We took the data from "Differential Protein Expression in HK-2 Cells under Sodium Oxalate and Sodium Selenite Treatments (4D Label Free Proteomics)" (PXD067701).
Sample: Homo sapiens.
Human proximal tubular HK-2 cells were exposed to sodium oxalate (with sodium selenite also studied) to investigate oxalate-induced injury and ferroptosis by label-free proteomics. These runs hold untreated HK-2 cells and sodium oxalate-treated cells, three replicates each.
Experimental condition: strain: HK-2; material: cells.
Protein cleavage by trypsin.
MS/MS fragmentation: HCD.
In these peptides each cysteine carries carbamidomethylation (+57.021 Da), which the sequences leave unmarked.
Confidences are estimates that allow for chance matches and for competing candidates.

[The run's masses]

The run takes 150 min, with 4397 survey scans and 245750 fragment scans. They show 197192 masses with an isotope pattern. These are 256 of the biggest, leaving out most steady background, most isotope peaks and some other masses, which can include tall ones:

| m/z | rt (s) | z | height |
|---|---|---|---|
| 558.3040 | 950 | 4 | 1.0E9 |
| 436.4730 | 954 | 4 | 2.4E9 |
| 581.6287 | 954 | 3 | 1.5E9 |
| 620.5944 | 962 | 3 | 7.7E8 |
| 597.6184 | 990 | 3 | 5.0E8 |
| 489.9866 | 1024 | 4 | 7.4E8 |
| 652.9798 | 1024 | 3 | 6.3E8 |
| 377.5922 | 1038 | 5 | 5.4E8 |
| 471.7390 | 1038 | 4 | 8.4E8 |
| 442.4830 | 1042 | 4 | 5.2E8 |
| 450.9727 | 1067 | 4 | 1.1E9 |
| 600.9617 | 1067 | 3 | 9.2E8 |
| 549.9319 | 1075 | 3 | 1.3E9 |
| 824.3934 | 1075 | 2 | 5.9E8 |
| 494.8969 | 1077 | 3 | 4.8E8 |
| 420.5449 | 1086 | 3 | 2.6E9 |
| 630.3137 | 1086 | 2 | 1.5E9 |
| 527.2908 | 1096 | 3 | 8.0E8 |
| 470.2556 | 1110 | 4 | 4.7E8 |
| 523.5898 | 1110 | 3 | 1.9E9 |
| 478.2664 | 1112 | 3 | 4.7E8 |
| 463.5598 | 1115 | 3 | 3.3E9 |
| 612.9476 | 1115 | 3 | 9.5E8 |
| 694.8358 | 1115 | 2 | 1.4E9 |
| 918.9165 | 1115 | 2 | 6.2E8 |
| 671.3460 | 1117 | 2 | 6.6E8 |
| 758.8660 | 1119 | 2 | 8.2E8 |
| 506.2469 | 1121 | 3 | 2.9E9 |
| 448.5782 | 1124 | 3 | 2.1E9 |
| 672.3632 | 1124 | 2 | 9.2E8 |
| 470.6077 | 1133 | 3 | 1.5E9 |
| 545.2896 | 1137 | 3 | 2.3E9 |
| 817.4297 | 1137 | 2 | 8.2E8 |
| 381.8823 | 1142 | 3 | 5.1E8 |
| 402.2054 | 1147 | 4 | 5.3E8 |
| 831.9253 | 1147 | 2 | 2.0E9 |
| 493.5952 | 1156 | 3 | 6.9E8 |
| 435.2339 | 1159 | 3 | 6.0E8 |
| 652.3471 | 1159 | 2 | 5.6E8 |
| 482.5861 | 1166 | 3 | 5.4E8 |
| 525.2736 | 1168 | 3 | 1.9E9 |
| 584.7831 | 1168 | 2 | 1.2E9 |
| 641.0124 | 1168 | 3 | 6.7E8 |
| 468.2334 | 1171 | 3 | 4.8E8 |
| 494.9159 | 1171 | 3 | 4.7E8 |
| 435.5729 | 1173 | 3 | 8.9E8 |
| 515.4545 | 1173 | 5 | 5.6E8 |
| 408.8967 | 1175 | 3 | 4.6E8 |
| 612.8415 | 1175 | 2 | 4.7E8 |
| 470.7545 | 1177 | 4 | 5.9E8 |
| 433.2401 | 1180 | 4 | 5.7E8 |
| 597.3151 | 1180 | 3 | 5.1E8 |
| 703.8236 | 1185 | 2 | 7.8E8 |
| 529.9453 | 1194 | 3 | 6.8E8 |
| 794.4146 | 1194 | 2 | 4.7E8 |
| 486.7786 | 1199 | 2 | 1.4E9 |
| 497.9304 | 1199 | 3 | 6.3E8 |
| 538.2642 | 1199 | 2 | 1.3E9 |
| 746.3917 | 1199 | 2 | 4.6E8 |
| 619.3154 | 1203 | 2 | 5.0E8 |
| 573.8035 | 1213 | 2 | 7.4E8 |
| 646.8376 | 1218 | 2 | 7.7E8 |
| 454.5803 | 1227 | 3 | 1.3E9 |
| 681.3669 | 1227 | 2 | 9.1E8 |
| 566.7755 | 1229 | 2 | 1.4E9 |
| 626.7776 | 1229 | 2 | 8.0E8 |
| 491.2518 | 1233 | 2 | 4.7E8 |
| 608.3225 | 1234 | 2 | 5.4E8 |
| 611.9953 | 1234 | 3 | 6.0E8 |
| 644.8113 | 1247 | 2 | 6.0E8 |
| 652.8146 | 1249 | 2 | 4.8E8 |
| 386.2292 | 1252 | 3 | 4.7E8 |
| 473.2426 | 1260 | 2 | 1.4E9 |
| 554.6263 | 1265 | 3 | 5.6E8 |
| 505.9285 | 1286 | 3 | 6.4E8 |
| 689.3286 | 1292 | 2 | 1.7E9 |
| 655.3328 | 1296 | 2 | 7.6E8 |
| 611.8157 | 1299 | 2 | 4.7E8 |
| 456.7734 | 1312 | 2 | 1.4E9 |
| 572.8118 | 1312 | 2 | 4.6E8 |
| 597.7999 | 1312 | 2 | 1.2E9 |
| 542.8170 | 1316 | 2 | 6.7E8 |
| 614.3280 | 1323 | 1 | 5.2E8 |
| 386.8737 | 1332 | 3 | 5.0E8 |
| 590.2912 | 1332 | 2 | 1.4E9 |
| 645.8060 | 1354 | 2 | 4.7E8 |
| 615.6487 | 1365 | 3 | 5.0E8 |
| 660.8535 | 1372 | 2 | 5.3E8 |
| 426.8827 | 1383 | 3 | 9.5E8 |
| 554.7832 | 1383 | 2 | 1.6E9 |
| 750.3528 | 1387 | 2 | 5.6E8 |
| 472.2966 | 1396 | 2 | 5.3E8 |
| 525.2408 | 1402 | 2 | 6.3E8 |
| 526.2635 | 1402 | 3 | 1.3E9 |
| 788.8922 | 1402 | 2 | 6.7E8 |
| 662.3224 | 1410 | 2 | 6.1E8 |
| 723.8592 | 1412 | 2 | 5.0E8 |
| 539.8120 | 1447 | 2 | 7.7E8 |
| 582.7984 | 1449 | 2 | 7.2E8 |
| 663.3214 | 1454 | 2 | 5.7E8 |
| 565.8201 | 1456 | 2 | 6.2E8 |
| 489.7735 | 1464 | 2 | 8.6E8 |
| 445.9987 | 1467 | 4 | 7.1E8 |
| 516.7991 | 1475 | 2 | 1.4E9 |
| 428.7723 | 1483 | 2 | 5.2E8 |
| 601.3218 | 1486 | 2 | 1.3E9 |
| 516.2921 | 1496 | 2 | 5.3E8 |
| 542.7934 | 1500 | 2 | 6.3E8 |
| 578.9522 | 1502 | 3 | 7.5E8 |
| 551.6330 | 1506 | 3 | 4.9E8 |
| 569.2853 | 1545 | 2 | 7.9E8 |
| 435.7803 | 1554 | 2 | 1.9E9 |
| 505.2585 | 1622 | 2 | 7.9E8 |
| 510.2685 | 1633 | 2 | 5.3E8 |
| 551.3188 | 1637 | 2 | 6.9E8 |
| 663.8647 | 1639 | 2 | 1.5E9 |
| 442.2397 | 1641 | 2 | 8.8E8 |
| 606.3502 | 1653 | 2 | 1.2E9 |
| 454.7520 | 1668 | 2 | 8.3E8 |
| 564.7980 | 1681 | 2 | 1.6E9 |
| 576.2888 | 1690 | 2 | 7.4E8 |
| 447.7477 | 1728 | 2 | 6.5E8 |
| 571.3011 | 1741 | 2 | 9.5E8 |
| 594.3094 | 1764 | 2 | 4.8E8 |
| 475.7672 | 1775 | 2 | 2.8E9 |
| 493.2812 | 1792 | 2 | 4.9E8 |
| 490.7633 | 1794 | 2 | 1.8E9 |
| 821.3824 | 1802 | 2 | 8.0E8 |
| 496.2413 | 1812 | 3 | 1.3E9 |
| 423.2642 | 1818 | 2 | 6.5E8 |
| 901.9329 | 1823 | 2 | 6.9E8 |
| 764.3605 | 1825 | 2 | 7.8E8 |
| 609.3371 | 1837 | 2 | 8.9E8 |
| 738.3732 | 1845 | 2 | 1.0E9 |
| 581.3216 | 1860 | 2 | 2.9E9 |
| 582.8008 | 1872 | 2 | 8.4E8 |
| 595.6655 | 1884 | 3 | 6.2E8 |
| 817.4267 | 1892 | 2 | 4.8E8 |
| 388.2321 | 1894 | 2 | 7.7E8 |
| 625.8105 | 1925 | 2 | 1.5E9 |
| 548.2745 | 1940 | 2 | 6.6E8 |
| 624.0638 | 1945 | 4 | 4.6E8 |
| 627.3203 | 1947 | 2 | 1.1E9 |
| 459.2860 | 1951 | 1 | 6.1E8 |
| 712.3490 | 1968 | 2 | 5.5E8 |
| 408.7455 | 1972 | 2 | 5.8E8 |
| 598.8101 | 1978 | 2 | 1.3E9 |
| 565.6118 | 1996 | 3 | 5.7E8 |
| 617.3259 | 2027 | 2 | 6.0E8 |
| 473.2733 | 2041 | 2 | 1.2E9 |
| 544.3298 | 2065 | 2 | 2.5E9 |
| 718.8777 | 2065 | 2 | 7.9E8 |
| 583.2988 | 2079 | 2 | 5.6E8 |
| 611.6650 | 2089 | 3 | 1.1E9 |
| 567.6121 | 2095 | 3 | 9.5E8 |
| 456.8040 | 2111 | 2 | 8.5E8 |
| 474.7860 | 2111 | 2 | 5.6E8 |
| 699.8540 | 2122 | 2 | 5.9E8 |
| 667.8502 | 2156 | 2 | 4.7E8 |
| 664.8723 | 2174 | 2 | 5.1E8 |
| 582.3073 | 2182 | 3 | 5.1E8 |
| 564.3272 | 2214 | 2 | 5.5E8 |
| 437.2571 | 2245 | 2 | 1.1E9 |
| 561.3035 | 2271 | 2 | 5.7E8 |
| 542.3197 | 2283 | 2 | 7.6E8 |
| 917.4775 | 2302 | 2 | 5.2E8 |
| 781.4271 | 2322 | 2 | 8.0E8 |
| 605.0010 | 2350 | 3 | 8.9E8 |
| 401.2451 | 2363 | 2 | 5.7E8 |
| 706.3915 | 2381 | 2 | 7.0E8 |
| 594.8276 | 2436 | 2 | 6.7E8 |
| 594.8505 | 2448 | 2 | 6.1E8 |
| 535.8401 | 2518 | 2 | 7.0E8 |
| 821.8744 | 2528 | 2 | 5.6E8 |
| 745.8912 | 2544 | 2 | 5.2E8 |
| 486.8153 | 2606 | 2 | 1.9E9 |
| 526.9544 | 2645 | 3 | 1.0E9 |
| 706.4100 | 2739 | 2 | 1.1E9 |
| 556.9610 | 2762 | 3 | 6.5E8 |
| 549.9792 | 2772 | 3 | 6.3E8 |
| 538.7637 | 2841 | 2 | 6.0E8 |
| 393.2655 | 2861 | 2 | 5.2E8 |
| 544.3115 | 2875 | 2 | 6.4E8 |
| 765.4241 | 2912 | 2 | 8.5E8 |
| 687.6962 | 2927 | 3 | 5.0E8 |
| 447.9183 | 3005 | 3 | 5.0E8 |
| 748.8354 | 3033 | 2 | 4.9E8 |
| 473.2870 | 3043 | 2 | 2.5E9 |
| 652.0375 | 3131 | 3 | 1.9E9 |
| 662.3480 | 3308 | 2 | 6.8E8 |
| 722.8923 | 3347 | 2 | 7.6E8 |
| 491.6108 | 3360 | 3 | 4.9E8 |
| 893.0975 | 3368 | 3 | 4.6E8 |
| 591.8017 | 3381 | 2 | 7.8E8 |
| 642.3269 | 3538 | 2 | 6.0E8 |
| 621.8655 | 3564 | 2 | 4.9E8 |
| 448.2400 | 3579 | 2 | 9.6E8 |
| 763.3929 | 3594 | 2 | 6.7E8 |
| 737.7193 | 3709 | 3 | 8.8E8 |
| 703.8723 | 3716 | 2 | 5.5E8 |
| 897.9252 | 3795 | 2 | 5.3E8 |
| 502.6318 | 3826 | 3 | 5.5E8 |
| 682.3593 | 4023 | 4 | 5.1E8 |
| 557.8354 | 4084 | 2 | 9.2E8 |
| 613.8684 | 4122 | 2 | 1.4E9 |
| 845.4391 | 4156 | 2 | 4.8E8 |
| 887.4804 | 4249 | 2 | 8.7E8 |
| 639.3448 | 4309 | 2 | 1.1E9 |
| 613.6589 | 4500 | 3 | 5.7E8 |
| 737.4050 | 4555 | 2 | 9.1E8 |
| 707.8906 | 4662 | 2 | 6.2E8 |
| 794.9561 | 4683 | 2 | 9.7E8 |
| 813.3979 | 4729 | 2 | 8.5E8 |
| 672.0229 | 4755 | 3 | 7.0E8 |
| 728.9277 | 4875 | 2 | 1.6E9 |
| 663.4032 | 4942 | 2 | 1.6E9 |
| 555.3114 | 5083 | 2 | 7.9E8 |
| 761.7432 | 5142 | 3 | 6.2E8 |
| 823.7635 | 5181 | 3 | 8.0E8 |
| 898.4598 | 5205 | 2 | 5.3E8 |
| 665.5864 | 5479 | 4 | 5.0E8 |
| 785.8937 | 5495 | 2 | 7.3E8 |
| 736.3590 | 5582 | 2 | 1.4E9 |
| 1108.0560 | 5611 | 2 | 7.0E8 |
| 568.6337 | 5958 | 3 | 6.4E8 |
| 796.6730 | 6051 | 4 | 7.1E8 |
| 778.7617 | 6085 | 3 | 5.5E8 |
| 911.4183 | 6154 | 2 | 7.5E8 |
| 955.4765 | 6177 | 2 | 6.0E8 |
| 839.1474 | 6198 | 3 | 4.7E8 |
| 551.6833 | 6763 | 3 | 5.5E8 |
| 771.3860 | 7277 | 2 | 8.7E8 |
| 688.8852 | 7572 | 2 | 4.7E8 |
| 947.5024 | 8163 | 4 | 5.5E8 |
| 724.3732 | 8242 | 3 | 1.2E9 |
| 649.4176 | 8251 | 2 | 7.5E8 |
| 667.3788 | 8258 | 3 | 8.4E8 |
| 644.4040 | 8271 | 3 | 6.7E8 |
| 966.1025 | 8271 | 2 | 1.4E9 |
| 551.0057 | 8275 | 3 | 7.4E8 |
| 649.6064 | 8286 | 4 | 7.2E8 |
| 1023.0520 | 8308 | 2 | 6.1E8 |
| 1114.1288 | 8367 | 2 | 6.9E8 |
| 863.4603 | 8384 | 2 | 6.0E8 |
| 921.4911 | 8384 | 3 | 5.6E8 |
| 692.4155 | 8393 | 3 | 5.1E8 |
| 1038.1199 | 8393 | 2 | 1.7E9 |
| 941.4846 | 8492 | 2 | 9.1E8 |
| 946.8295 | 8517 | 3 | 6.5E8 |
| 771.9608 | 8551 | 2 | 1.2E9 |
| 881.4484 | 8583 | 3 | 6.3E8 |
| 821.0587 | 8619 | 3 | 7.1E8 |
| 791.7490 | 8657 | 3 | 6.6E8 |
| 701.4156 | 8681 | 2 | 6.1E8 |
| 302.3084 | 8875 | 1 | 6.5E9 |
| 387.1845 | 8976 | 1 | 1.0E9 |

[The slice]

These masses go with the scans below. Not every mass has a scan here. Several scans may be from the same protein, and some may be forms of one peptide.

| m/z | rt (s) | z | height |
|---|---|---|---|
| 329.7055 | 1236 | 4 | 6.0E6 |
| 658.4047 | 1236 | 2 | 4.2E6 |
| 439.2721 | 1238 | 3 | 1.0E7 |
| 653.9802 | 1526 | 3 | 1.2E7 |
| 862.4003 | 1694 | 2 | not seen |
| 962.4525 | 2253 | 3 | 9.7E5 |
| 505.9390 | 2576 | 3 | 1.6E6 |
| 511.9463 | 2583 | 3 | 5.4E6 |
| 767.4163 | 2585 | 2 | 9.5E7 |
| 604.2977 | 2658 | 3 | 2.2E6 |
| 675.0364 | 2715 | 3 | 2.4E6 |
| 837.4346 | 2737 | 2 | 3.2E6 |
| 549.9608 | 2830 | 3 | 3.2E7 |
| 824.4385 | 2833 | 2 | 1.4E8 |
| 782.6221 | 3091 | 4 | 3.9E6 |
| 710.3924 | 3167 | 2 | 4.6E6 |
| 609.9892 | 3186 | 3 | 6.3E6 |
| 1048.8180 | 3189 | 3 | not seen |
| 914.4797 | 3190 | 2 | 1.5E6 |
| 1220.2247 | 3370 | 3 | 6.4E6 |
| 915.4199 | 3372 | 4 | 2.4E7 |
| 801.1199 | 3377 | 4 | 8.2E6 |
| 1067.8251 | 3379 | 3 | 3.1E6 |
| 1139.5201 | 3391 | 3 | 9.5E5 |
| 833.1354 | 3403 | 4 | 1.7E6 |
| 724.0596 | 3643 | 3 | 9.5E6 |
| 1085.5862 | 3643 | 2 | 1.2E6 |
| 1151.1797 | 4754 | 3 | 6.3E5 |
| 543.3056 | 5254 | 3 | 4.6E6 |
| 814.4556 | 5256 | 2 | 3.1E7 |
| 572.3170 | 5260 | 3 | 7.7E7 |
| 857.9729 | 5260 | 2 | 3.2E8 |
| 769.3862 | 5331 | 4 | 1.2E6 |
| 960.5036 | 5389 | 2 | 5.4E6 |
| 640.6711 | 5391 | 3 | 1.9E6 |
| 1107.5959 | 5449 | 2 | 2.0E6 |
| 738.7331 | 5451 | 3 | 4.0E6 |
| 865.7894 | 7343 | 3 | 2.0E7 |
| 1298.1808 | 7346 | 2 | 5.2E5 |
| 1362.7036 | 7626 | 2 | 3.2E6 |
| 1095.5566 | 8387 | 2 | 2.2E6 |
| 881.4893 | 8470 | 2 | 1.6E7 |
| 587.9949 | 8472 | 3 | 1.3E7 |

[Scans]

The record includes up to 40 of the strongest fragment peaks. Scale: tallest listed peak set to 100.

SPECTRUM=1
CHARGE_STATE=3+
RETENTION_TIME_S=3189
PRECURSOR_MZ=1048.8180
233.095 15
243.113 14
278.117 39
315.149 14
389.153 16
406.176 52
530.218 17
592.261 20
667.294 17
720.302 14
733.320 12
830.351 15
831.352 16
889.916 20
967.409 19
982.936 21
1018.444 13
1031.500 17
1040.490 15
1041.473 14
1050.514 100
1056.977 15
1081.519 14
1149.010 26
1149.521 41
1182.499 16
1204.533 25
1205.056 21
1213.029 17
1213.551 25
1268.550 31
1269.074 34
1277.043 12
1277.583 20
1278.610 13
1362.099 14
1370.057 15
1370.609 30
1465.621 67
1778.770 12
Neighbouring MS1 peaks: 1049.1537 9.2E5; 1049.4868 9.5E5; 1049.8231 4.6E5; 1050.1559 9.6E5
Labelled peaks:
530.218 y4+
667.294 y5+
830.351 y6+
967.409 y7+
1182.499 y9+
1465.621 y11+
733.320 y11++
1778.770 y14+
889.916 y14++
982.936 y15++
1149.010 y18++
1213.029 y19++
278.117 b2+
406.176 b3+
592.261 b4+
720.302 b5+
1204.533 y19-NH3++
1268.550 y20-NH3++
389.153 b3-NH3+
831.352 b6-NH3+
1149.521 b18-NH3++
315.149 internal QW
First choice: YNQWQQGQFWGQKPWSQHYHQGYY
Match probability: 99%

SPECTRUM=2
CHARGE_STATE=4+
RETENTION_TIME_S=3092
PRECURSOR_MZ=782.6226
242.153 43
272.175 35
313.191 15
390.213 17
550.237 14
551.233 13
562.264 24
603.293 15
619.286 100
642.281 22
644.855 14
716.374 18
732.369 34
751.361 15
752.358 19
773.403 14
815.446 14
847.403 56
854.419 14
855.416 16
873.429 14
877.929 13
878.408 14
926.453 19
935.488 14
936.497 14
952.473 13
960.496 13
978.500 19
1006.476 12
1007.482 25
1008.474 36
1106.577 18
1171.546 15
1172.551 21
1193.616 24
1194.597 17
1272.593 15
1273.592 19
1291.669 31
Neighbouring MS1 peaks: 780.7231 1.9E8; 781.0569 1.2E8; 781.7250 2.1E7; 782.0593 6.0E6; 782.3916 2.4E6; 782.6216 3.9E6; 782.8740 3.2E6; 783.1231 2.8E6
Labelled peaks:
390.213 y4+
562.264 y6+
619.286 y7+
732.369 y8+
847.403 y9+
242.153 b2+
313.191 b3+
First choice: LQAALDDEEAGGRPAMEPGN(deam)GSLDLGGDSAGR
Match probability: 35%

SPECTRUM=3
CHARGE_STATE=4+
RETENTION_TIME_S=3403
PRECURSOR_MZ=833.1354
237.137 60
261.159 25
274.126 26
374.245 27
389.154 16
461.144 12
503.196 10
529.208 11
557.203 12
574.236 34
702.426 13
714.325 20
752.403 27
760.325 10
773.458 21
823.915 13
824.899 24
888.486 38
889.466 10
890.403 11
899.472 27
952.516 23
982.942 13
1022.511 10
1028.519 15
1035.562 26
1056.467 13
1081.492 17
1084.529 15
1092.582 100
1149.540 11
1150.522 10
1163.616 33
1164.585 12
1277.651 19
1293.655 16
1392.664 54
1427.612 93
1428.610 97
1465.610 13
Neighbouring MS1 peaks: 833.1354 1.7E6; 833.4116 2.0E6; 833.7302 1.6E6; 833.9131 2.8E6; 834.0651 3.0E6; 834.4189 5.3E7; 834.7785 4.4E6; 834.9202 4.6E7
Labelled peaks:
1465.610 y11+
982.942 y15++
1056.467 y16++
574.236 b5-NH3+
First choice: QGYNQWQQGQFWGQKPWSQHYHQGYY
Match probability: 60%

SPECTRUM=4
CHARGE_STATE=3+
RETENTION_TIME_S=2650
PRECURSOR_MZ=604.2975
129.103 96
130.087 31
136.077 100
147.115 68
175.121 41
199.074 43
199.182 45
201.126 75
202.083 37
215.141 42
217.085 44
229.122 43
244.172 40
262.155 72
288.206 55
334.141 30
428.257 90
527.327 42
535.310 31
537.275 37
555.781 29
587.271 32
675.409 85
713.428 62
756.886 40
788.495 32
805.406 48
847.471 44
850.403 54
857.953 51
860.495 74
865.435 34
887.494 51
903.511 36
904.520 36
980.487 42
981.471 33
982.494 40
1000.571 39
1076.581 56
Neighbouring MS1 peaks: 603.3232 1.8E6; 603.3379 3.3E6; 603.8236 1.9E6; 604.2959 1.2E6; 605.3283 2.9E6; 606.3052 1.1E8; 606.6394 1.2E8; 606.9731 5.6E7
Labelled peaks:
175.121 y1+
262.155 y2+
850.403 y7+
587.271 y10++
756.886 y13++
805.406 y14++
537.275 y14+++
202.083 b2+
First choice: SNPPLESHVGWVMDSR
Match probability: 75%

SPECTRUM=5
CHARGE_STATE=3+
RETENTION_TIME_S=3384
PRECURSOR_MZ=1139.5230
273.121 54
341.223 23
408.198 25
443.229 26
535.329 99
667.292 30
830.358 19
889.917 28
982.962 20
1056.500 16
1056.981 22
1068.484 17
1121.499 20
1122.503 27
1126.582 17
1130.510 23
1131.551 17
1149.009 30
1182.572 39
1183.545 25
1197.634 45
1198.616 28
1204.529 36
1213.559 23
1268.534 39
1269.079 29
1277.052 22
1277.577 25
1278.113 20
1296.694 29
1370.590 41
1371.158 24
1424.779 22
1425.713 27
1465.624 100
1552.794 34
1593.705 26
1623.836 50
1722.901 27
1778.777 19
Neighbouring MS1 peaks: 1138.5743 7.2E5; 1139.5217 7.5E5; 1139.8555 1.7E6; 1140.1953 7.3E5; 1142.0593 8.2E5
Compared with scan 1, this peptide measures about 272.11 Da heavier. The peaks in common include scan 1's y5+, y6+, y11+, y14+, y14++ and y18++.
Labelled peaks:
667.292 y5+
830.358 y6+
1465.624 y11+
1593.705 y12+
1778.777 y14+
889.917 y14++
982.962 y15++
1056.500 y16++
1149.009 y18++
273.121 b3+
1204.529 y19-NH3++
First choice: SQGYNQWQQGQFWGQKPWSQHYHQGYY
Match probability: 90%

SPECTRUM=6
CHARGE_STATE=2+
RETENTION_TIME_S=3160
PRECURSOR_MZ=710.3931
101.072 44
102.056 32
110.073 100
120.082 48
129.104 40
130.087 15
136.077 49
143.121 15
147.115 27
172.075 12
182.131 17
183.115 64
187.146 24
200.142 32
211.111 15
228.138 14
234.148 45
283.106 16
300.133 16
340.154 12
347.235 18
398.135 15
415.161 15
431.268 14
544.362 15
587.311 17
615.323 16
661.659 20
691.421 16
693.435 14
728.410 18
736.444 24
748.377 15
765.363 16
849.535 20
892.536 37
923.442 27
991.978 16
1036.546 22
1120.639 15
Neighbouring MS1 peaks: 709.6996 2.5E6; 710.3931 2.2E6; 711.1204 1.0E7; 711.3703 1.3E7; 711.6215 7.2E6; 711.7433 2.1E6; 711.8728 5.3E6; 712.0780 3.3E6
Labelled peaks:
147.115 y1+
234.148 y2+
347.235 y3+
736.444 y6+
892.536 y8+
1120.639 y10+
172.075 b2+
300.133 b3+
415.161 b4+
129.104 y1-H2O+
130.087 y1-NH3+
283.106 b3-NH3+
398.135 b4-NH3+
228.138 internal GVA
101.072 immonium Q
120.082 immonium F
First choice: NGQDLGVAFK(carb)ISK
Match probability: 85%

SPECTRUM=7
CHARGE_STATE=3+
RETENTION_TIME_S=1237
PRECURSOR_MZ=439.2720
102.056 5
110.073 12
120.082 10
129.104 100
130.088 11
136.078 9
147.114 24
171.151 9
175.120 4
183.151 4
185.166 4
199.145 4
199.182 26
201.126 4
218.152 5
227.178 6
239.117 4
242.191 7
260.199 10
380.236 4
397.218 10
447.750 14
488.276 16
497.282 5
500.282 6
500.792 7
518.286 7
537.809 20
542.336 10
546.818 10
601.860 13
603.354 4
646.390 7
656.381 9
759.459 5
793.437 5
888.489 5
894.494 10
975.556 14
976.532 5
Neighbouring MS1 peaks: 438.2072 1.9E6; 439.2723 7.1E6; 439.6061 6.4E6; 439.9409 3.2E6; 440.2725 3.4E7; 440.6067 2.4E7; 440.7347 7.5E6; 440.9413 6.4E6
Labelled peaks:
147.114 y1+
260.199 y2+
518.286 y4+
646.390 y5+
759.459 y6+
380.236 y6++
975.556 y8+
488.276 y8++
537.809 y9++
601.860 y10++
242.191 b2+
129.104 y1-H2O+
130.088 y1-NH3+
500.282 y4-H2O+
102.056 immonium E
First choice: LKVSELKEELK
Match probability: 99%

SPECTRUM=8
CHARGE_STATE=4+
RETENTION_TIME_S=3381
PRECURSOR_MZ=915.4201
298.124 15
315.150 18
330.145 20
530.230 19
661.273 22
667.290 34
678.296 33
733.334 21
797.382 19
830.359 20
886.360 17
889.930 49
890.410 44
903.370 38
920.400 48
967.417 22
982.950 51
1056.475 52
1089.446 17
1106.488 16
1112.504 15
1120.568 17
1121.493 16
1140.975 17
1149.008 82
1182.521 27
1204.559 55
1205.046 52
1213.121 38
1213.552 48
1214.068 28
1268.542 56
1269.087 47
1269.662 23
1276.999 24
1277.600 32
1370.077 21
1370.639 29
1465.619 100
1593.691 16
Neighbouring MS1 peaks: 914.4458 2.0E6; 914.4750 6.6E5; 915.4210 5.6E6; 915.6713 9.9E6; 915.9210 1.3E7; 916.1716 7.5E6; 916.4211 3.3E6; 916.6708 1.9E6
Relative to scan 5, this peptide measures about 242.10 Da heavier. The peaks in common include scan 5's y5+, y6+, y11+, y14++, y15++ and y18++.
Labelled peaks:
530.230 y4+
667.290 y5+
830.359 y6+
967.417 y7+
1182.521 y9+
1465.619 y11+
733.334 y11++
797.382 y12++
889.930 y14++
982.950 y15++
1056.475 y16++
1149.008 y18++
330.145 b3+
678.296 b6+
920.400 b8+
1106.488 b9+
1204.559 y19-NH3++
1268.542 y20-NH3++
661.273 b6-NH3+
903.370 b8-NH3+
1089.446 b9-NH3+
315.150 internal QW
First choice: NQSQGYNQWQQGQFWGQKPWSQHYHQGYY
Match probability: 90%

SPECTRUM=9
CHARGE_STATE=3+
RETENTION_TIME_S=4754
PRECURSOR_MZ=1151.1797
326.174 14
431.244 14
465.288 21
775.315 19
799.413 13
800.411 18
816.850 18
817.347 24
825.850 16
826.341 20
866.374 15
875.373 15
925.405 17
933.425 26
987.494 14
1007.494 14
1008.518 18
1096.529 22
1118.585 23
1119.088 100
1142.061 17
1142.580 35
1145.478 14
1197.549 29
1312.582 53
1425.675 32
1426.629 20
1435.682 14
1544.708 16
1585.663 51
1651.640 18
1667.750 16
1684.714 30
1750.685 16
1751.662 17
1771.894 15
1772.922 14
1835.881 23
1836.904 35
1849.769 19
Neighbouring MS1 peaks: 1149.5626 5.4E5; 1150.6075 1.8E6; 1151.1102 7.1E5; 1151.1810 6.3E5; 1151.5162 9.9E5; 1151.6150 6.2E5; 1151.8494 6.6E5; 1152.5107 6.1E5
Labelled peaks:
431.244 y3+
933.425 y7+
1197.549 y9+
1312.582 y10+
1425.675 y11+
1585.663 y12+
1684.714 y13+
1667.750 y13-NH3+
775.315 b13-H2O++
1651.640 b14-NH3+
825.850 b14-H2O++
826.341 b14-NH3++
1750.685 b15-NH3+
875.373 b15-H2O++
1849.769 b16-NH3+
925.405 b16-NH3++
1145.478 precursor-NH3+++
326.174 internal PVE
First choice: QPPVEEEDEHFDDTVVCLDTYNCDLHFK
Match probability: 90%

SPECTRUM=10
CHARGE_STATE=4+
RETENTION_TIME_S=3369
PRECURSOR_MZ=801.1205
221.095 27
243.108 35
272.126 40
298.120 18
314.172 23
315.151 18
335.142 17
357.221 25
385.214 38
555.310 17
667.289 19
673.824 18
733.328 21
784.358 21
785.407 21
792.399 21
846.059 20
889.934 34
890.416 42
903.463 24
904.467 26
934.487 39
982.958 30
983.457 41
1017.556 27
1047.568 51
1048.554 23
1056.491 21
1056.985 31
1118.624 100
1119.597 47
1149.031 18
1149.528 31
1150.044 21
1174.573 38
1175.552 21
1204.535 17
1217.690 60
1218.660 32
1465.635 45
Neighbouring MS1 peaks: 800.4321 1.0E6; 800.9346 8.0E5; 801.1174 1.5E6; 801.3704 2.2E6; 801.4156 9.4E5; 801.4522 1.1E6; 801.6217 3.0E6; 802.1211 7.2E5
Compared with scan 1, the neutral mass is about 57.02 Da heavier. Recurring here: scan 1's y5+, y11+, y11++, y15++ and y18++. Moved by the same mass: that scan's b2+ to 335.142 (b3+ here).
Labelled peaks:
667.289 y5+
1465.635 y11+
733.328 y11++
982.958 y15++
1056.491 y16++
1149.031 y18++
221.095 b2+
335.142 b3+
1204.535 y19-NH3++
983.457 y15++ 13C
1056.985 y16++ 13C
1149.528 y18++ 13C
First choice: GYNQWQQGQFWGQKPWSQHYHQGYY
Match probability: 90%

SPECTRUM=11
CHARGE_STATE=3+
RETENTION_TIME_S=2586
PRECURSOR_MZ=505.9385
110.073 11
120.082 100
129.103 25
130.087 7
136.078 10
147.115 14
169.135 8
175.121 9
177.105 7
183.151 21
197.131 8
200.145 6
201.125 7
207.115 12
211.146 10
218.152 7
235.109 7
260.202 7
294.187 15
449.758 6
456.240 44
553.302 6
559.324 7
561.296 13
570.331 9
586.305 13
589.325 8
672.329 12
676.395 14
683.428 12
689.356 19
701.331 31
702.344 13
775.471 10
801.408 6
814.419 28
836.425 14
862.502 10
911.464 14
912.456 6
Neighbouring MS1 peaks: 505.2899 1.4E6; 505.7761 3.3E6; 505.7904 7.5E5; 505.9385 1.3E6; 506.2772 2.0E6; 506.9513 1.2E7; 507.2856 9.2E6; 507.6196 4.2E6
Labelled peaks:
175.121 y1+
110.073 immonium H
120.082 immonium F
First choice: LGFEVHDEITVTR
Match probability: 30%
Close rivals: KEIAQKAAEENER, probability 5%
Another sequence also explains some of the peaks.

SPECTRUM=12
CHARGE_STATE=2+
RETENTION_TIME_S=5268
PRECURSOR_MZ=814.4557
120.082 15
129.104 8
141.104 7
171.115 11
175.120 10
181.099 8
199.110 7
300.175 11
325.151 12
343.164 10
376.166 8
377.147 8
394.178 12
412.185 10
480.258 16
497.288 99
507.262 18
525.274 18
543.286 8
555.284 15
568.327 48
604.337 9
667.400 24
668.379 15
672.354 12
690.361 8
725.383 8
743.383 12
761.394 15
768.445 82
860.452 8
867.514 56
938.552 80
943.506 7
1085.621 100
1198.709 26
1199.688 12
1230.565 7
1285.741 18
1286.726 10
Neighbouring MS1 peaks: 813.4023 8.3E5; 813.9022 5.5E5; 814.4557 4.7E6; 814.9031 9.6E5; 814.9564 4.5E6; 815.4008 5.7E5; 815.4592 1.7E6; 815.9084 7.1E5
Labelled peaks:
175.120 y1+
497.288 y5+
568.327 y6+
667.400 y7+
768.445 y8+
867.514 y9+
938.552 y10+
1085.621 y11+
1198.709 y12+
1285.741 y13+
343.164 b4+
543.286 b6+
761.394 b8+
860.452 b9+
480.258 y5-NH3+
325.151 b4-H2O+
412.185 b5-H2O+
525.274 b6-H2O+
743.383 b8-H2O+
943.506 b10-H2O+
171.115 internal AV
181.099 internal PT-H2O
199.110 internal PT
120.082 immonium F
First choice: SGPTSLFAVTVAPPGAR
Match probability: 99%

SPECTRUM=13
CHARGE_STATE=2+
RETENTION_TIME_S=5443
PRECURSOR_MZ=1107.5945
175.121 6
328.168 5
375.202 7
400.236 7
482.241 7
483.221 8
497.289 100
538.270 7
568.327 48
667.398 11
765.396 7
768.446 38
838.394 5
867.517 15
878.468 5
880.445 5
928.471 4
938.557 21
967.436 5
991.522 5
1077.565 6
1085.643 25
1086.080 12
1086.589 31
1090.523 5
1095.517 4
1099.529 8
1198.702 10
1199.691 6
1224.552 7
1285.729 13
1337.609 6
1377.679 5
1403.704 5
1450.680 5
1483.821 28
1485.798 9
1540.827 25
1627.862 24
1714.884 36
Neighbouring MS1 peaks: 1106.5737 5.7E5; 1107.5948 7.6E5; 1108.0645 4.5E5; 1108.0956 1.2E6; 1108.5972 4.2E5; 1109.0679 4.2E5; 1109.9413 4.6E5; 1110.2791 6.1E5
Relative to scan 12, the neutral mass is about 586.28 Da heavier. Shared peaks include scan 12's y6+, y7+, y8+, y9+, y10+, y11+, y12+ and y13+.
Labelled peaks:
175.121 y1+
400.236 y4+
497.289 y5+
568.327 y6+
667.398 y7+
768.446 y8+
867.517 y9+
938.557 y10+
1085.643 y11+
1198.702 y12+
1285.729 y13+
1483.821 y15+
482.241 b5-H2O+
483.221 b5-NH3+
765.396 b16-H2O++
First choice: EAAGK(carb)SSGPTSLFAVTVAPPGAR
Match probability: 85%

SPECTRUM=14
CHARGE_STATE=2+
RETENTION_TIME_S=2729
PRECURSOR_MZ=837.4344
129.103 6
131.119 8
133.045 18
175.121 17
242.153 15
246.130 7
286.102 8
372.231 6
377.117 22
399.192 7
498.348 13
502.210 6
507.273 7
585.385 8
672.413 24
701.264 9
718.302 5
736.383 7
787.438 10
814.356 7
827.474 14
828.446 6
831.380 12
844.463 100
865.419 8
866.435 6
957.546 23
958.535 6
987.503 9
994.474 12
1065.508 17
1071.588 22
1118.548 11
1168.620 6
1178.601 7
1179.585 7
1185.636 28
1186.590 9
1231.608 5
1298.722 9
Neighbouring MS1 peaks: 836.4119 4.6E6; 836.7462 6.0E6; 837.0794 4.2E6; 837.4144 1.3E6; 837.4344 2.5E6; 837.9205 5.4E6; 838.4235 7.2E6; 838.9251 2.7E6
Labelled peaks:
372.231 y4+
827.474 y9+
987.503 y10+
1118.548 y11+
129.103 y1-H2O+
133.045 immonium C(cam)
First choice: LSGANIMCPGLTSPGAK
Match probability: 90%

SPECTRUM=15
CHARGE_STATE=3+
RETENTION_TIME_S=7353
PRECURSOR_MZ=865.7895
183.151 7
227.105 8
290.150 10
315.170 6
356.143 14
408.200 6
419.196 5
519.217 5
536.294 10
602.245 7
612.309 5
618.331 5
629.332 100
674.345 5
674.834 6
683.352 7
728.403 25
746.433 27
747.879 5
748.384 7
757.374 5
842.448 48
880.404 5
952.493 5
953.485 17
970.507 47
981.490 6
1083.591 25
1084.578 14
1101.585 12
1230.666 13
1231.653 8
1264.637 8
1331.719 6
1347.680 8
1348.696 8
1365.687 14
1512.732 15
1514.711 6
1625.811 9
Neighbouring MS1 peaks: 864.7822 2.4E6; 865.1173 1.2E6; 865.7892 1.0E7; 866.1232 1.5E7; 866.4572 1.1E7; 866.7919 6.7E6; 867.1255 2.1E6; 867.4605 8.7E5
Labelled peaks:
290.150 y2+
419.196 y3+
629.332 y5+
315.170 y5++
728.403 y6+
842.448 y7+
970.507 y8+
1083.591 y9+
1230.666 y10+
1331.719 y11+
536.294 b4+
746.433 b6+
1101.585 b9+
1264.637 b10+
1365.687 b11+
683.352 b11++
612.309 y5-NH3+
952.493 y8-H2O+
953.485 y8-NH3+
1347.680 b11-H2O+
674.345 b11-H2O++
674.834 b11-NH3++
227.105 internal PE
408.200 internal PYF
519.217 internal PEEY
First choice: KPYFPIPEEYTFIQNVPLEDR
Match probability: 99%

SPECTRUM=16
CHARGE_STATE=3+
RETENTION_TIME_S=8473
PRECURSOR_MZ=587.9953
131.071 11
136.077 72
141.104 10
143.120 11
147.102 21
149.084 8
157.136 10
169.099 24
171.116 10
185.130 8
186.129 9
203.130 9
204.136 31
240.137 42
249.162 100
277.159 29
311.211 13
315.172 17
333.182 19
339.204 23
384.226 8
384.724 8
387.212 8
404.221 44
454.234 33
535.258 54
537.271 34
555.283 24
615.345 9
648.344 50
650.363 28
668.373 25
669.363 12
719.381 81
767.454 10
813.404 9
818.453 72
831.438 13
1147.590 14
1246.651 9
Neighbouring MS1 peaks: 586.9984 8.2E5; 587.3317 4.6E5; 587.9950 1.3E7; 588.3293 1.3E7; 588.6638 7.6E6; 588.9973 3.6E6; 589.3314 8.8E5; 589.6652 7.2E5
Labelled peaks:
204.136 y2+
333.182 y3+
404.221 y4+
535.258 y5+
648.344 y6+
719.381 y7+
818.453 y8+
1147.590 y11+
1246.651 y12+
277.159 b2+
615.345 b6+
831.438 b8+
315.172 y3-H2O+
650.363 y13-H2O++
813.404 b8-H2O+
249.162 a2+
141.104 internal PA-CO
143.120 internal AV-CO
157.136 internal AI-CO
169.099 internal PA
171.116 internal AV
185.130 internal AI
240.137 internal PAA
339.204 internal PAAV
387.212 internal AIMA
454.234 internal PAAVD
555.283 internal PAAVDT
136.077 immonium Y
First choice: LYPAAVDTIVAIMAEGK
Match probability: 99%

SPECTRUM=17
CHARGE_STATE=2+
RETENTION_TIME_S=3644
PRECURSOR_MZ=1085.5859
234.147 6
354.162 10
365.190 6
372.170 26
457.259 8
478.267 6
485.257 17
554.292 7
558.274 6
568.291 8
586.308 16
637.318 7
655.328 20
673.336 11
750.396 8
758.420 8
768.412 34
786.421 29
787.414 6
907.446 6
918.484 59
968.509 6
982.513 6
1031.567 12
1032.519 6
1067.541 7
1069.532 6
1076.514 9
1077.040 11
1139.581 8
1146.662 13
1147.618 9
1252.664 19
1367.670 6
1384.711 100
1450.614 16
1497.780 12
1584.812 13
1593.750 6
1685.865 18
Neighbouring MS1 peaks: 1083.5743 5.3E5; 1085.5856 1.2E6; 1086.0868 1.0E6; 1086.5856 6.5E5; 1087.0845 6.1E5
Labelled peaks:
234.147 y2+
365.190 y3+
478.267 y4+
918.484 y8+
1031.567 y9+
1384.711 y12+
1497.780 y13+
1584.812 y14+
1685.865 y15+
968.509 y17++
372.170 b3+
485.257 b4+
586.308 b5+
673.336 b6+
786.421 b7+
1139.581 b10+
1252.664 b11+
354.162 b3-H2O+
568.291 b5-H2O+
655.328 b6-H2O+
768.412 b7-H2O+
457.259 a4+
1077.040 precursor-NH3++
First choice: FSHLTSLPQQLPSQQLMSK
Match probability: 99%

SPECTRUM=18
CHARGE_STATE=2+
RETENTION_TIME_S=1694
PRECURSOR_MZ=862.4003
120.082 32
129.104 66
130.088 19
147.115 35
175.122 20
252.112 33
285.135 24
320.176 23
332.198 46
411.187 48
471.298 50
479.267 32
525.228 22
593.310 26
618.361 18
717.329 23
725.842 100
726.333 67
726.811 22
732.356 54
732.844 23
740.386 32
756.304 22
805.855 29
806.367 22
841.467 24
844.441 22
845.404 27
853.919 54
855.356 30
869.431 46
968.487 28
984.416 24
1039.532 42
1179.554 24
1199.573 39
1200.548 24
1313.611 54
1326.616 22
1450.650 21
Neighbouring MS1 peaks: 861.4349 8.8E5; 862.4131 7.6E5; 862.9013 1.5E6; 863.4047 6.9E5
Labelled peaks:
147.115 y1+
332.198 y3+
479.267 y4+
593.310 y5+
740.386 y6+
869.431 y7+
968.487 y8+
1039.532 y9+
1199.573 y10+
1313.611 y11+
1450.650 y12+
725.842 y12++
805.855 y13++
411.187 b3+
525.228 b4+
756.304 b6+
855.356 b7+
984.416 b8+
129.104 y1-H2O+
130.088 y1-NH3+
717.329 y12-NH3++
252.112 internal HN
120.082 immonium F
First choice: LCHNCAVEFNFGQK
Match probability: 99%

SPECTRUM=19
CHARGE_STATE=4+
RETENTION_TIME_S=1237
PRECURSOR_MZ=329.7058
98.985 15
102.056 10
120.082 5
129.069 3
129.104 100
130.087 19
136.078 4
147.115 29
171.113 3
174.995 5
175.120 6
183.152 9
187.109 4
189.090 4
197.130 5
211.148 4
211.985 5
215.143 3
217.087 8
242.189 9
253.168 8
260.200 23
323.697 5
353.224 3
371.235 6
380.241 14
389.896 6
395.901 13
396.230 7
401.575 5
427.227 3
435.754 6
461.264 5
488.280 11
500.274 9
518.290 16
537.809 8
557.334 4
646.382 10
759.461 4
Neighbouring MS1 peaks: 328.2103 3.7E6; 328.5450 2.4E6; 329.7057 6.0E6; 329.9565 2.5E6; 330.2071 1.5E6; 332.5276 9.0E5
Same neutral mass as scan 7, at another charge and at about the same time. The peaks in common include that scan's y1+, y2+, y4+, y5+, y6+, y6++, y8++ and y9++.
Labelled peaks:
147.115 y1+
260.200 y2+
518.290 y4+
646.382 y5+
323.697 y5++
759.461 y6+
380.241 y6++
488.280 y8++
537.809 y9++
401.575 y10+++
242.189 b2+
557.334 b5+
129.104 y1-H2O+
130.087 y1-NH3+
371.235 y3-H2O+
500.274 y4-H2O+
435.754 y7-H2O++
187.109 internal VS
189.090 internal SE-CO
217.087 internal SE
102.056 immonium E
First choice: LKVSELKEELK
Match probability: 99%

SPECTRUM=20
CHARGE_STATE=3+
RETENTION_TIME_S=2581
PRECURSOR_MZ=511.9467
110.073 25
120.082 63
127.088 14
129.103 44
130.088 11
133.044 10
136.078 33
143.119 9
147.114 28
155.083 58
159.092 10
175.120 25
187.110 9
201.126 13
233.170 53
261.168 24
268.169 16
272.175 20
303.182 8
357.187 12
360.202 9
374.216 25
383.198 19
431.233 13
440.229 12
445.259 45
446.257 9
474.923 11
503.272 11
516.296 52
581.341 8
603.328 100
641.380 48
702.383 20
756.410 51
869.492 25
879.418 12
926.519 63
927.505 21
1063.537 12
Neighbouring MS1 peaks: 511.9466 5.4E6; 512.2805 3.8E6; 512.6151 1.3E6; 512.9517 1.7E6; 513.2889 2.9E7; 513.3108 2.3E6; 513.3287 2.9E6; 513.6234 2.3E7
Labelled peaks:
175.120 y1+
303.182 y2+
374.216 y3+
445.259 y4+
516.296 y5+
603.328 y6+
702.383 y7+
357.187 y3-NH3+
233.170 a2+
120.082 immonium F
First choice: FILDQTNVSAAAQR
Match probability: 99%

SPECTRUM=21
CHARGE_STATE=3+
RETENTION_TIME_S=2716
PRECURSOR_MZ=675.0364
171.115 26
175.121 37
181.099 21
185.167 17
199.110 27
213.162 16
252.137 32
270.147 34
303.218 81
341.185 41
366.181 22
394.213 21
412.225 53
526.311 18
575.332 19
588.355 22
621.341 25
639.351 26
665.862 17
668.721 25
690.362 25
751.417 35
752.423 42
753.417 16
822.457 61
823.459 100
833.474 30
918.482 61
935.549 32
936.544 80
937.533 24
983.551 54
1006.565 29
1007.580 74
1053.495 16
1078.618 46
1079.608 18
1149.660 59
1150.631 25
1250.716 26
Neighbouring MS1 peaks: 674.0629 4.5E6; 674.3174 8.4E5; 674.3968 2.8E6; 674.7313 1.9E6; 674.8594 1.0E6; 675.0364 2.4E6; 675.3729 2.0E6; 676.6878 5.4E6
Labelled peaks:
918.482 y8+
639.351 b6+
621.341 b6-H2O+
First choice: SHLTSLPQQLPSQQLMSK
Match probability: 50%
Close rivals: GVVHHEKETFLDPFVLR, probability 10%
Another sequence also explains some of the peaks.

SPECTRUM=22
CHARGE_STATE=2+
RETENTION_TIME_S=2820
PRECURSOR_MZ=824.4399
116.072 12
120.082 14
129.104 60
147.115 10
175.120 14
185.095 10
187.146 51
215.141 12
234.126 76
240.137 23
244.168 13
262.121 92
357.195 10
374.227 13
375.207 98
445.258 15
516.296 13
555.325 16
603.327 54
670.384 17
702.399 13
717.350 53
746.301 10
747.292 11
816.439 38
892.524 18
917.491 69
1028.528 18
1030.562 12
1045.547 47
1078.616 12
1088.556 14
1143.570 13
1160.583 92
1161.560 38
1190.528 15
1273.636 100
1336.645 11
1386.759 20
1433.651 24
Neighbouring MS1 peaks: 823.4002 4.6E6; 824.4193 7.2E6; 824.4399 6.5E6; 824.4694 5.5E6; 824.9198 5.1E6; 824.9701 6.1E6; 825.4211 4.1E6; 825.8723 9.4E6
Against scan 20, this peptide measures about 114.05 Da heavier. Recurring here: scan 20's y1+, y4+, y5+, y6+ and y7+.
Labelled peaks:
175.120 y1+
445.258 y4+
516.296 y5+
603.327 y6+
702.399 y7+
816.439 y8+
917.491 y9+
1160.583 y11+
1386.759 y13+
262.121 b2+
375.207 b3+
1045.547 b9+
1028.528 y10-NH3+
357.195 b3-H2O+
234.126 a2+
120.082 immonium F
First choice: NFILDQTNVSAAAQR
Match probability: 99%

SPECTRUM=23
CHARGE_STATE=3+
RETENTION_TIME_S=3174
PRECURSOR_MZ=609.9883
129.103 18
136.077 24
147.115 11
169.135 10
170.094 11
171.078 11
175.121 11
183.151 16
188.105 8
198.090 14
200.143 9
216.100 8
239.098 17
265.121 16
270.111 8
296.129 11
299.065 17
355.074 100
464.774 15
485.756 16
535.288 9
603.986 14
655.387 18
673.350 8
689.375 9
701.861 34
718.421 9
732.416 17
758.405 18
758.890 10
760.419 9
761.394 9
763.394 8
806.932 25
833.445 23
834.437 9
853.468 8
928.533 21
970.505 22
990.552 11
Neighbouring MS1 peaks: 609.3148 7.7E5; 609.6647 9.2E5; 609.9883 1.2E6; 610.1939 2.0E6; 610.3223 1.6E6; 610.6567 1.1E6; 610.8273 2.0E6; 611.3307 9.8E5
Labelled peaks:
175.121 y1+
718.421 y6+
833.445 y7+
970.505 y8+
485.756 y8++
535.288 y9++
673.350 y11++
701.861 y12++
758.405 y13++
806.932 y14++
216.100 b2+
198.090 b2-H2O+
296.129 b3-NH3+
188.105 a2+
603.986 precursor-H2O+++
First choice: QSPLGFEVHDEITVTR
Match probability: 99%

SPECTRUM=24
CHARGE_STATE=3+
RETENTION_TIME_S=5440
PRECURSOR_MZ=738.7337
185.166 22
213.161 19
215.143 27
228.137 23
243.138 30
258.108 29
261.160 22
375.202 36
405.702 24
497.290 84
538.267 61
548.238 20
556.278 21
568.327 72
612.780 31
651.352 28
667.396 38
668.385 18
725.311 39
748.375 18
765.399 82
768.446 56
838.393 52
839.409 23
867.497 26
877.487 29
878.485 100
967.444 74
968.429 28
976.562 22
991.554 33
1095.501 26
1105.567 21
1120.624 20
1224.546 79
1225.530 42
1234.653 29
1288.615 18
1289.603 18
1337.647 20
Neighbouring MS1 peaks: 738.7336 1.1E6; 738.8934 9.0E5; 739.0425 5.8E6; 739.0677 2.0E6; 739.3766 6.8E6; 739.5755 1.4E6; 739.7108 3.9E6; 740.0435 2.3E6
Labelled peaks:
497.290 y5+
568.327 y6+
667.396 y7+
768.446 y8+
556.278 b12-H2O++
765.399 b16-H2O++
First choice: EAAGK(carb)SSGPTSLFAVTVAPPGAR
Match probability: 30%

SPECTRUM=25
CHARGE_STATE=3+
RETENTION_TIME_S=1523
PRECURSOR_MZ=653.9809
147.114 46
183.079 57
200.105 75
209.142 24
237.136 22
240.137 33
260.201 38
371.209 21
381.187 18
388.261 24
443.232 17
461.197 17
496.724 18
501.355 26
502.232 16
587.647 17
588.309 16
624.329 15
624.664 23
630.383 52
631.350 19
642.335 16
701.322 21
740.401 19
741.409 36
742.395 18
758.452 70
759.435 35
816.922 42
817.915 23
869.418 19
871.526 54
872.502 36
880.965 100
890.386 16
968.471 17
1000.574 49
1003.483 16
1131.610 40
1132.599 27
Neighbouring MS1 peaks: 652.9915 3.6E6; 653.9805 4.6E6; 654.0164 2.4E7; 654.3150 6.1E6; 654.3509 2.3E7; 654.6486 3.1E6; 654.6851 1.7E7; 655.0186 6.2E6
Compared with scan 18, this peptide measures about 236.13 Da heavier. The peaks in common include that scan's y1+, y7+ and y8+.
Labelled peaks:
147.114 y1+
240.137 y4++
869.418 y7+
968.471 y8+
237.136 b2+
381.187 b6++
461.197 b7++
496.724 b8++
209.142 a2+
First choice: HVLCHNCAVEFNFGQK
Match probability: 70%

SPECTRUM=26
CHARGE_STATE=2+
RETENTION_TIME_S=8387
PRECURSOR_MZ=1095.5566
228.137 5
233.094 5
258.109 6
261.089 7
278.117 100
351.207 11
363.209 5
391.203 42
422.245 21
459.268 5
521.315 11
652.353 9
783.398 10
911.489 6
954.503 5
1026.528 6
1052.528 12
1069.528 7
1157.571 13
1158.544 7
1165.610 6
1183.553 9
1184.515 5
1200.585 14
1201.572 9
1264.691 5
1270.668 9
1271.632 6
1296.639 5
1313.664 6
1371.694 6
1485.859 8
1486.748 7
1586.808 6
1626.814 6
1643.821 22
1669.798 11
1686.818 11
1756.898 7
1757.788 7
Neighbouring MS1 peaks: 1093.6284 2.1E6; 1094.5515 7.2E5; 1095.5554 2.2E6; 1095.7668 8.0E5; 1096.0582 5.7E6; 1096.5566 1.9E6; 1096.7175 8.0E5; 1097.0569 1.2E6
Labelled peaks:
351.207 y3+
422.245 y4+
521.315 y5+
652.353 y6+
783.398 y7+
954.503 y8+
1069.528 y9+
1313.664 y11+
1686.818 y15+
278.117 b2+
391.203 b3+
1669.798 b14+
1183.553 y10-NH3+
1296.639 y11-NH3+
261.089 b2-NH3+
363.209 a3+
228.137 internal NI
First choice: YNILGTNTIMDK(carb)MMVAGFK
Match probability: 35%

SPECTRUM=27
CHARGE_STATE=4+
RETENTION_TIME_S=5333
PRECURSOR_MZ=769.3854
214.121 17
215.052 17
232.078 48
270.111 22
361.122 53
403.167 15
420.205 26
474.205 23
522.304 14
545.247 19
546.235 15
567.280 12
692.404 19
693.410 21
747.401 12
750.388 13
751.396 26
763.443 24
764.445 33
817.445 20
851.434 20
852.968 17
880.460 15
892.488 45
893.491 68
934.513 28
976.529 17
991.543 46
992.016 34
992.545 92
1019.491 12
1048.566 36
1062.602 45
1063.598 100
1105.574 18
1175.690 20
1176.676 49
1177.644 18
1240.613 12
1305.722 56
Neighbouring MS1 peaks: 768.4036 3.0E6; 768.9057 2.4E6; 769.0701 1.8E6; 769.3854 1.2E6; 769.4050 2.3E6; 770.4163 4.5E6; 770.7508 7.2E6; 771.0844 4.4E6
Labelled peaks: no ion series assigned
First choice: unidentified

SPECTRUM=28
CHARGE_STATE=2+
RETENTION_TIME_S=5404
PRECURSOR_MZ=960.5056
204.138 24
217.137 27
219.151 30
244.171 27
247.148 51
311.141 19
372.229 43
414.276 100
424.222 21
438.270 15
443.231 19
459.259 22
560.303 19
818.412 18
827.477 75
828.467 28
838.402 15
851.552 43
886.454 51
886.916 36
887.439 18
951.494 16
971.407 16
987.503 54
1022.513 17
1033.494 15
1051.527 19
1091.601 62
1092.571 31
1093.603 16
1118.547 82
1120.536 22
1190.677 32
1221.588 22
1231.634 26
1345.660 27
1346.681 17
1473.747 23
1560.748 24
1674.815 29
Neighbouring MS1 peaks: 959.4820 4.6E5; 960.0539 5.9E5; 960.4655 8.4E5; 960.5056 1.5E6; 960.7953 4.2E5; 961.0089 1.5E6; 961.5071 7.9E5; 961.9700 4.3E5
Compared with scan 14, this peptide measures about 246.14 Da heavier. Shared peaks include scan 14's y4+, y9+, y10+ and y11+.
Labelled peaks:
372.229 y4+
459.259 y5+
560.303 y6+
827.477 y9+
987.503 y10+
1118.547 y11+
1231.634 y12+
1345.660 y13+
1473.747 y15+
1560.748 y16+
247.148 b2+
219.151 a2+
951.494 precursor-H2O++
First choice: FVLSGANIMCPGLTSPGAK
Match probability: 99%

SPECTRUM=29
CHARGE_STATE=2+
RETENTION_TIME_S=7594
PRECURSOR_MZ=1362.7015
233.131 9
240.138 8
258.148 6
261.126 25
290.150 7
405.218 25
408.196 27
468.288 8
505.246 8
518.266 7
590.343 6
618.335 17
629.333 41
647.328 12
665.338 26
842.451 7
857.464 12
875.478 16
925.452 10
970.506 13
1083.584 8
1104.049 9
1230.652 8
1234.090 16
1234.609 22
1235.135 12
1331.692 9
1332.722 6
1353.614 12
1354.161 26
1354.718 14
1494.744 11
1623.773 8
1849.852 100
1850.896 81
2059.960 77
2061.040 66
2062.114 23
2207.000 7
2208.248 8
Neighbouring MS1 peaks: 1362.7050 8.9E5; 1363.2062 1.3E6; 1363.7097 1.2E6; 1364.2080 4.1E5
Relative to scan 15, the neutral mass is about 129.04 Da heavier. Recurring here: that scan's y2+, y5+, y7+, y8+, y9+, y10+ and y11+. Moved by the same mass: that scan's b4+ to 665.338 (b5+ here), b6+ to 875.478 (b7+ here), b11+ to 1494.744 (b12+ here).
Labelled peaks:
290.150 y2+
629.333 y5+
842.451 y7+
970.506 y8+
1083.584 y9+
1230.652 y10+
1331.692 y11+
1623.773 y13+
925.452 y15++
1104.049 y18++
1234.090 y20++
258.148 b2+
518.266 b4+
665.338 b5+
875.478 b7+
1494.744 b12+
240.138 b2-H2O+
647.328 b5-H2O+
857.464 b7-H2O+
1354.161 precursor-NH3++
408.196 internal PYF
505.246 internal PYFP
618.335 internal PYFPI
First choice: EKPYFPIPEEYTFIQNVPLEDR
Match probability: 99%

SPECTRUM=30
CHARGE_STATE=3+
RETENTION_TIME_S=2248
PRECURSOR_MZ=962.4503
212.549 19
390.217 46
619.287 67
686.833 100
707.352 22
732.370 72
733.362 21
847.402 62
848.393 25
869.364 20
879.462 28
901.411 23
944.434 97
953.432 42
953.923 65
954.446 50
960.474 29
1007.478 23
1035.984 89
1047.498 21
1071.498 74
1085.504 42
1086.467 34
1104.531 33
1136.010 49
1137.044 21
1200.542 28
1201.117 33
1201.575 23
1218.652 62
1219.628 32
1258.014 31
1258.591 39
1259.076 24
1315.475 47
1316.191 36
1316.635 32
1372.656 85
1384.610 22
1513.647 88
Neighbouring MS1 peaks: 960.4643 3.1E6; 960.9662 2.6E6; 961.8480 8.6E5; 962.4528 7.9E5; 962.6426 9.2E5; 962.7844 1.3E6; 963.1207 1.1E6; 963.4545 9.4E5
Labelled peaks:
390.217 y4+
619.287 y7+
732.370 y8+
847.402 y9+
960.474 y10+
1047.498 y11+
1104.531 y12+
1372.656 y15+
686.833 y15++
1007.478 y21++
1035.984 y22++
1071.498 y23++
1136.010 y24++
1200.542 y25++
1085.504 b11+
1384.610 b14+
1513.647 b15+
1258.591 y14-NH3+
First choice: AALDDEEAGGRPAMEPGNGSLDLGGDSAGR
Match probability: 99%

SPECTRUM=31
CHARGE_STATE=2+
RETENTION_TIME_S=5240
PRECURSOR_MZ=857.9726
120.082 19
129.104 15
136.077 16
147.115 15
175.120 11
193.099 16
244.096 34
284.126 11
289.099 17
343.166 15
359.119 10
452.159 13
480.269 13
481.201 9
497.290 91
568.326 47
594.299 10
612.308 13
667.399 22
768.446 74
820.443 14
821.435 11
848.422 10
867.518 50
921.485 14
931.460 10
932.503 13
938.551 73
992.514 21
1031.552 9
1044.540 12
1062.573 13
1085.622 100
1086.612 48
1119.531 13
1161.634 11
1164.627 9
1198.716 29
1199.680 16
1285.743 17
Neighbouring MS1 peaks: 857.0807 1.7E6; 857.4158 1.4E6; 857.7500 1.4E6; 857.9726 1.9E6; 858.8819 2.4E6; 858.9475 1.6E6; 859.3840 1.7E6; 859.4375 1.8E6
Compared with scan 12, the neutral mass is about 87.03 Da heavier. Shared peaks include scan 12's y6+, y7+, y8+, y9+, y10+, y11+, y12+ and y13+. Moved by the same mass: that scan's b8+ to 848.422 (b9+ here).
Labelled peaks:
175.120 y1+
497.290 y5+
568.326 y6+
667.399 y7+
768.446 y8+
867.518 y9+
938.551 y10+
1085.622 y11+
1198.716 y12+
1285.743 y13+
848.422 b9+
480.269 y5-NH3+
612.308 b7-H2O+
343.166 internal SGPT
120.082 immonium F
First choice: SSGPTSLFAVTVAPPGAR
Match probability: 99%

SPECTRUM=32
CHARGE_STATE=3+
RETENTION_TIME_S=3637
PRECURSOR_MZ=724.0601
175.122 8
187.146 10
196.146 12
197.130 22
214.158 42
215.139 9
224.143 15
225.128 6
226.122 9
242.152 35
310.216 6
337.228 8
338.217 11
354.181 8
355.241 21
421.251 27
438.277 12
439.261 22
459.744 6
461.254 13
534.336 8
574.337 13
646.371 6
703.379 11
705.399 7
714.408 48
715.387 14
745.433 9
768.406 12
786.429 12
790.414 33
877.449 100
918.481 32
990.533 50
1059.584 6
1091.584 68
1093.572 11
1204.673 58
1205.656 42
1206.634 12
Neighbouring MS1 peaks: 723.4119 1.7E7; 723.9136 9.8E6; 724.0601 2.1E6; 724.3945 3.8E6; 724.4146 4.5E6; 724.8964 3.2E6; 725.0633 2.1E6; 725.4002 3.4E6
Labelled peaks:
918.481 y8+
459.744 y8++
786.429 b7+
768.406 b7-H2O+
First choice: FSHLTSLPQQLPSQQLMSK
Match probability: 60%

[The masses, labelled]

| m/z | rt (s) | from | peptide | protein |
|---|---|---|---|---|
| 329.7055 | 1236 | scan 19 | LKVSELKEELK | HNRNPU |
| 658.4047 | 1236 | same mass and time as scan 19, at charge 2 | LKVSELKEELK | HNRNPU |
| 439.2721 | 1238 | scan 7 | LKVSELKEELK | HNRNPU |
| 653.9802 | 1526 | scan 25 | HVLCHNCAVEFNFGQK (uncertain) | HNRNPU, if the peptide is right |
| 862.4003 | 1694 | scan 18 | LCHNCAVEFNFGQK | HNRNPU |
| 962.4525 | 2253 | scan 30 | AALDDEEAGGRPAMEPGNGSLDLGGDSAGR | HNRNPU |
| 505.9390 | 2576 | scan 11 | LGFEVHDEITVTR (only a guess) | SMC2, if the peptide is right |
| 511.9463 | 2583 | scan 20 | FILDQTNVSAAAQR | HNRNPU |
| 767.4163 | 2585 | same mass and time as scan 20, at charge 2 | FILDQTNVSAAAQR | HNRNPU |
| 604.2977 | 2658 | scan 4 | SNPPLESHVGWVMDSR (uncertain) | LARP1, if the peptide is right |
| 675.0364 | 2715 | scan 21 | SHLTSLPQQLPSQQLMSK (uncertain) | LARP1, if the peptide is right |
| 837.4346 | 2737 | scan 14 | LSGANIMCPGLTSPGAK | MCTS1 (or a close relative) |
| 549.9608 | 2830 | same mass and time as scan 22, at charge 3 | NFILDQTNVSAAAQR | HNRNPU |
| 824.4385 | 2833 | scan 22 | NFILDQTNVSAAAQR | HNRNPU |
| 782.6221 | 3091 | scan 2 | LQAALDDEEAGGRPAMEPGN(deam)GSLDLGGDSAGR (only a guess) | HNRNPU, if the peptide is right |
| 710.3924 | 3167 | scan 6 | NGQDLGVAFK(carb)ISK | HNRNPU |
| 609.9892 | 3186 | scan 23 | QSPLGFEVHDEITVTR | SMC2 |
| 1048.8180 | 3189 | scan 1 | YNQWQQGQFWGQKPWSQHYHQGYY | HNRNPU |
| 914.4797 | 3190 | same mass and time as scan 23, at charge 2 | QSPLGFEVHDEITVTR | SMC2 |
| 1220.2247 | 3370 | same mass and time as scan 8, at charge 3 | NQSQGYNQWQQGQFWGQKPWSQHYHQGYY | HNRNPU |
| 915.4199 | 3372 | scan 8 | NQSQGYNQWQQGQFWGQKPWSQHYHQGYY | HNRNPU |
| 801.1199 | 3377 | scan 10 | GYNQWQQGQFWGQKPWSQHYHQGYY | HNRNPU |
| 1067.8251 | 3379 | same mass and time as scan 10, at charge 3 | GYNQWQQGQFWGQKPWSQHYHQGYY | HNRNPU |
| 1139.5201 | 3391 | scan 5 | SQGYNQWQQGQFWGQKPWSQHYHQGYY | HNRNPU |
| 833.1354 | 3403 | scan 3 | QGYNQWQQGQFWGQKPWSQHYHQGYY (uncertain) | HNRNPU, if the peptide is right |
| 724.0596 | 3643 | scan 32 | FSHLTSLPQQLPSQQLMSK (uncertain) | LARP1, if the peptide is right |
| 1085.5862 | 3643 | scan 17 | FSHLTSLPQQLPSQQLMSK | LARP1 |
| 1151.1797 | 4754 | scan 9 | QPPVEEEDEHFDDTVVCLDTYNCDLHFK | HNRNPU |
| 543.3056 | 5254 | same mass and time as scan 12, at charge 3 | SGPTSLFAVTVAPPGAR | HNRNPU |
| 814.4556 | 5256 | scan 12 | SGPTSLFAVTVAPPGAR | HNRNPU |
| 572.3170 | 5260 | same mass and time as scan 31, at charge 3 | SSGPTSLFAVTVAPPGAR | HNRNPU |
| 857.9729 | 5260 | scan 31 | SSGPTSLFAVTVAPPGAR | HNRNPU |
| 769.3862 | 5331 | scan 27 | unknown | - |
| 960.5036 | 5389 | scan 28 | FVLSGANIMCPGLTSPGAK | MCTS1 (or a close relative) |
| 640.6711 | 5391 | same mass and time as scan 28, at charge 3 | FVLSGANIMCPGLTSPGAK | MCTS1 (or a close relative) |
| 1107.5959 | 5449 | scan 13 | EAAGK(carb)SSGPTSLFAVTVAPPGAR | HNRNPU |
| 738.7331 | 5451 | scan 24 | EAAGK(carb)SSGPTSLFAVTVAPPGAR (only a guess) | HNRNPU, if the peptide is right |
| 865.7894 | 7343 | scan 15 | KPYFPIPEEYTFIQNVPLEDR | HNRNPU |
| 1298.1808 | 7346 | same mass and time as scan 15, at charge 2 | KPYFPIPEEYTFIQNVPLEDR | HNRNPU |
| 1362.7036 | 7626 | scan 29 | EKPYFPIPEEYTFIQNVPLEDR | HNRNPU |
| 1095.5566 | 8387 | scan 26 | YNILGTNTIMDK(carb)MMVAGFK (only a guess) | HNRNPU, if the peptide is right |
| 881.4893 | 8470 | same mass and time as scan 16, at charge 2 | LYPAAVDTIVAIMAEGK | MCTS1 |
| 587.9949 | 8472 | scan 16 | LYPAAVDTIVAIMAEGK | MCTS1 |

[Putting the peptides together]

- Scans 1, 5, 6, 7, 8, 9, 10, 12, 13, 15, 18, 19, 20, 22, 29, 30 and 31: 16 peptides of Heterogeneous nuclear ribonucleoprotein U (HNRNPU, Q00839). These scans cover residues 11-21, 40-69, 182-204, 273-300, 424-436, 449-484, 576-590 and 797-825 of its 825 residues. Scans 2, 3, 24, 25 and 26 may belong here too.
- Scans 14, 16 and 28: 3 peptides of Malignant T-cell-amplified sequence 1 (MCTS1, Q9ULC4). These scans cover residues 104-139 of its 181 residues. 2 of the peptides could also come from a close relative.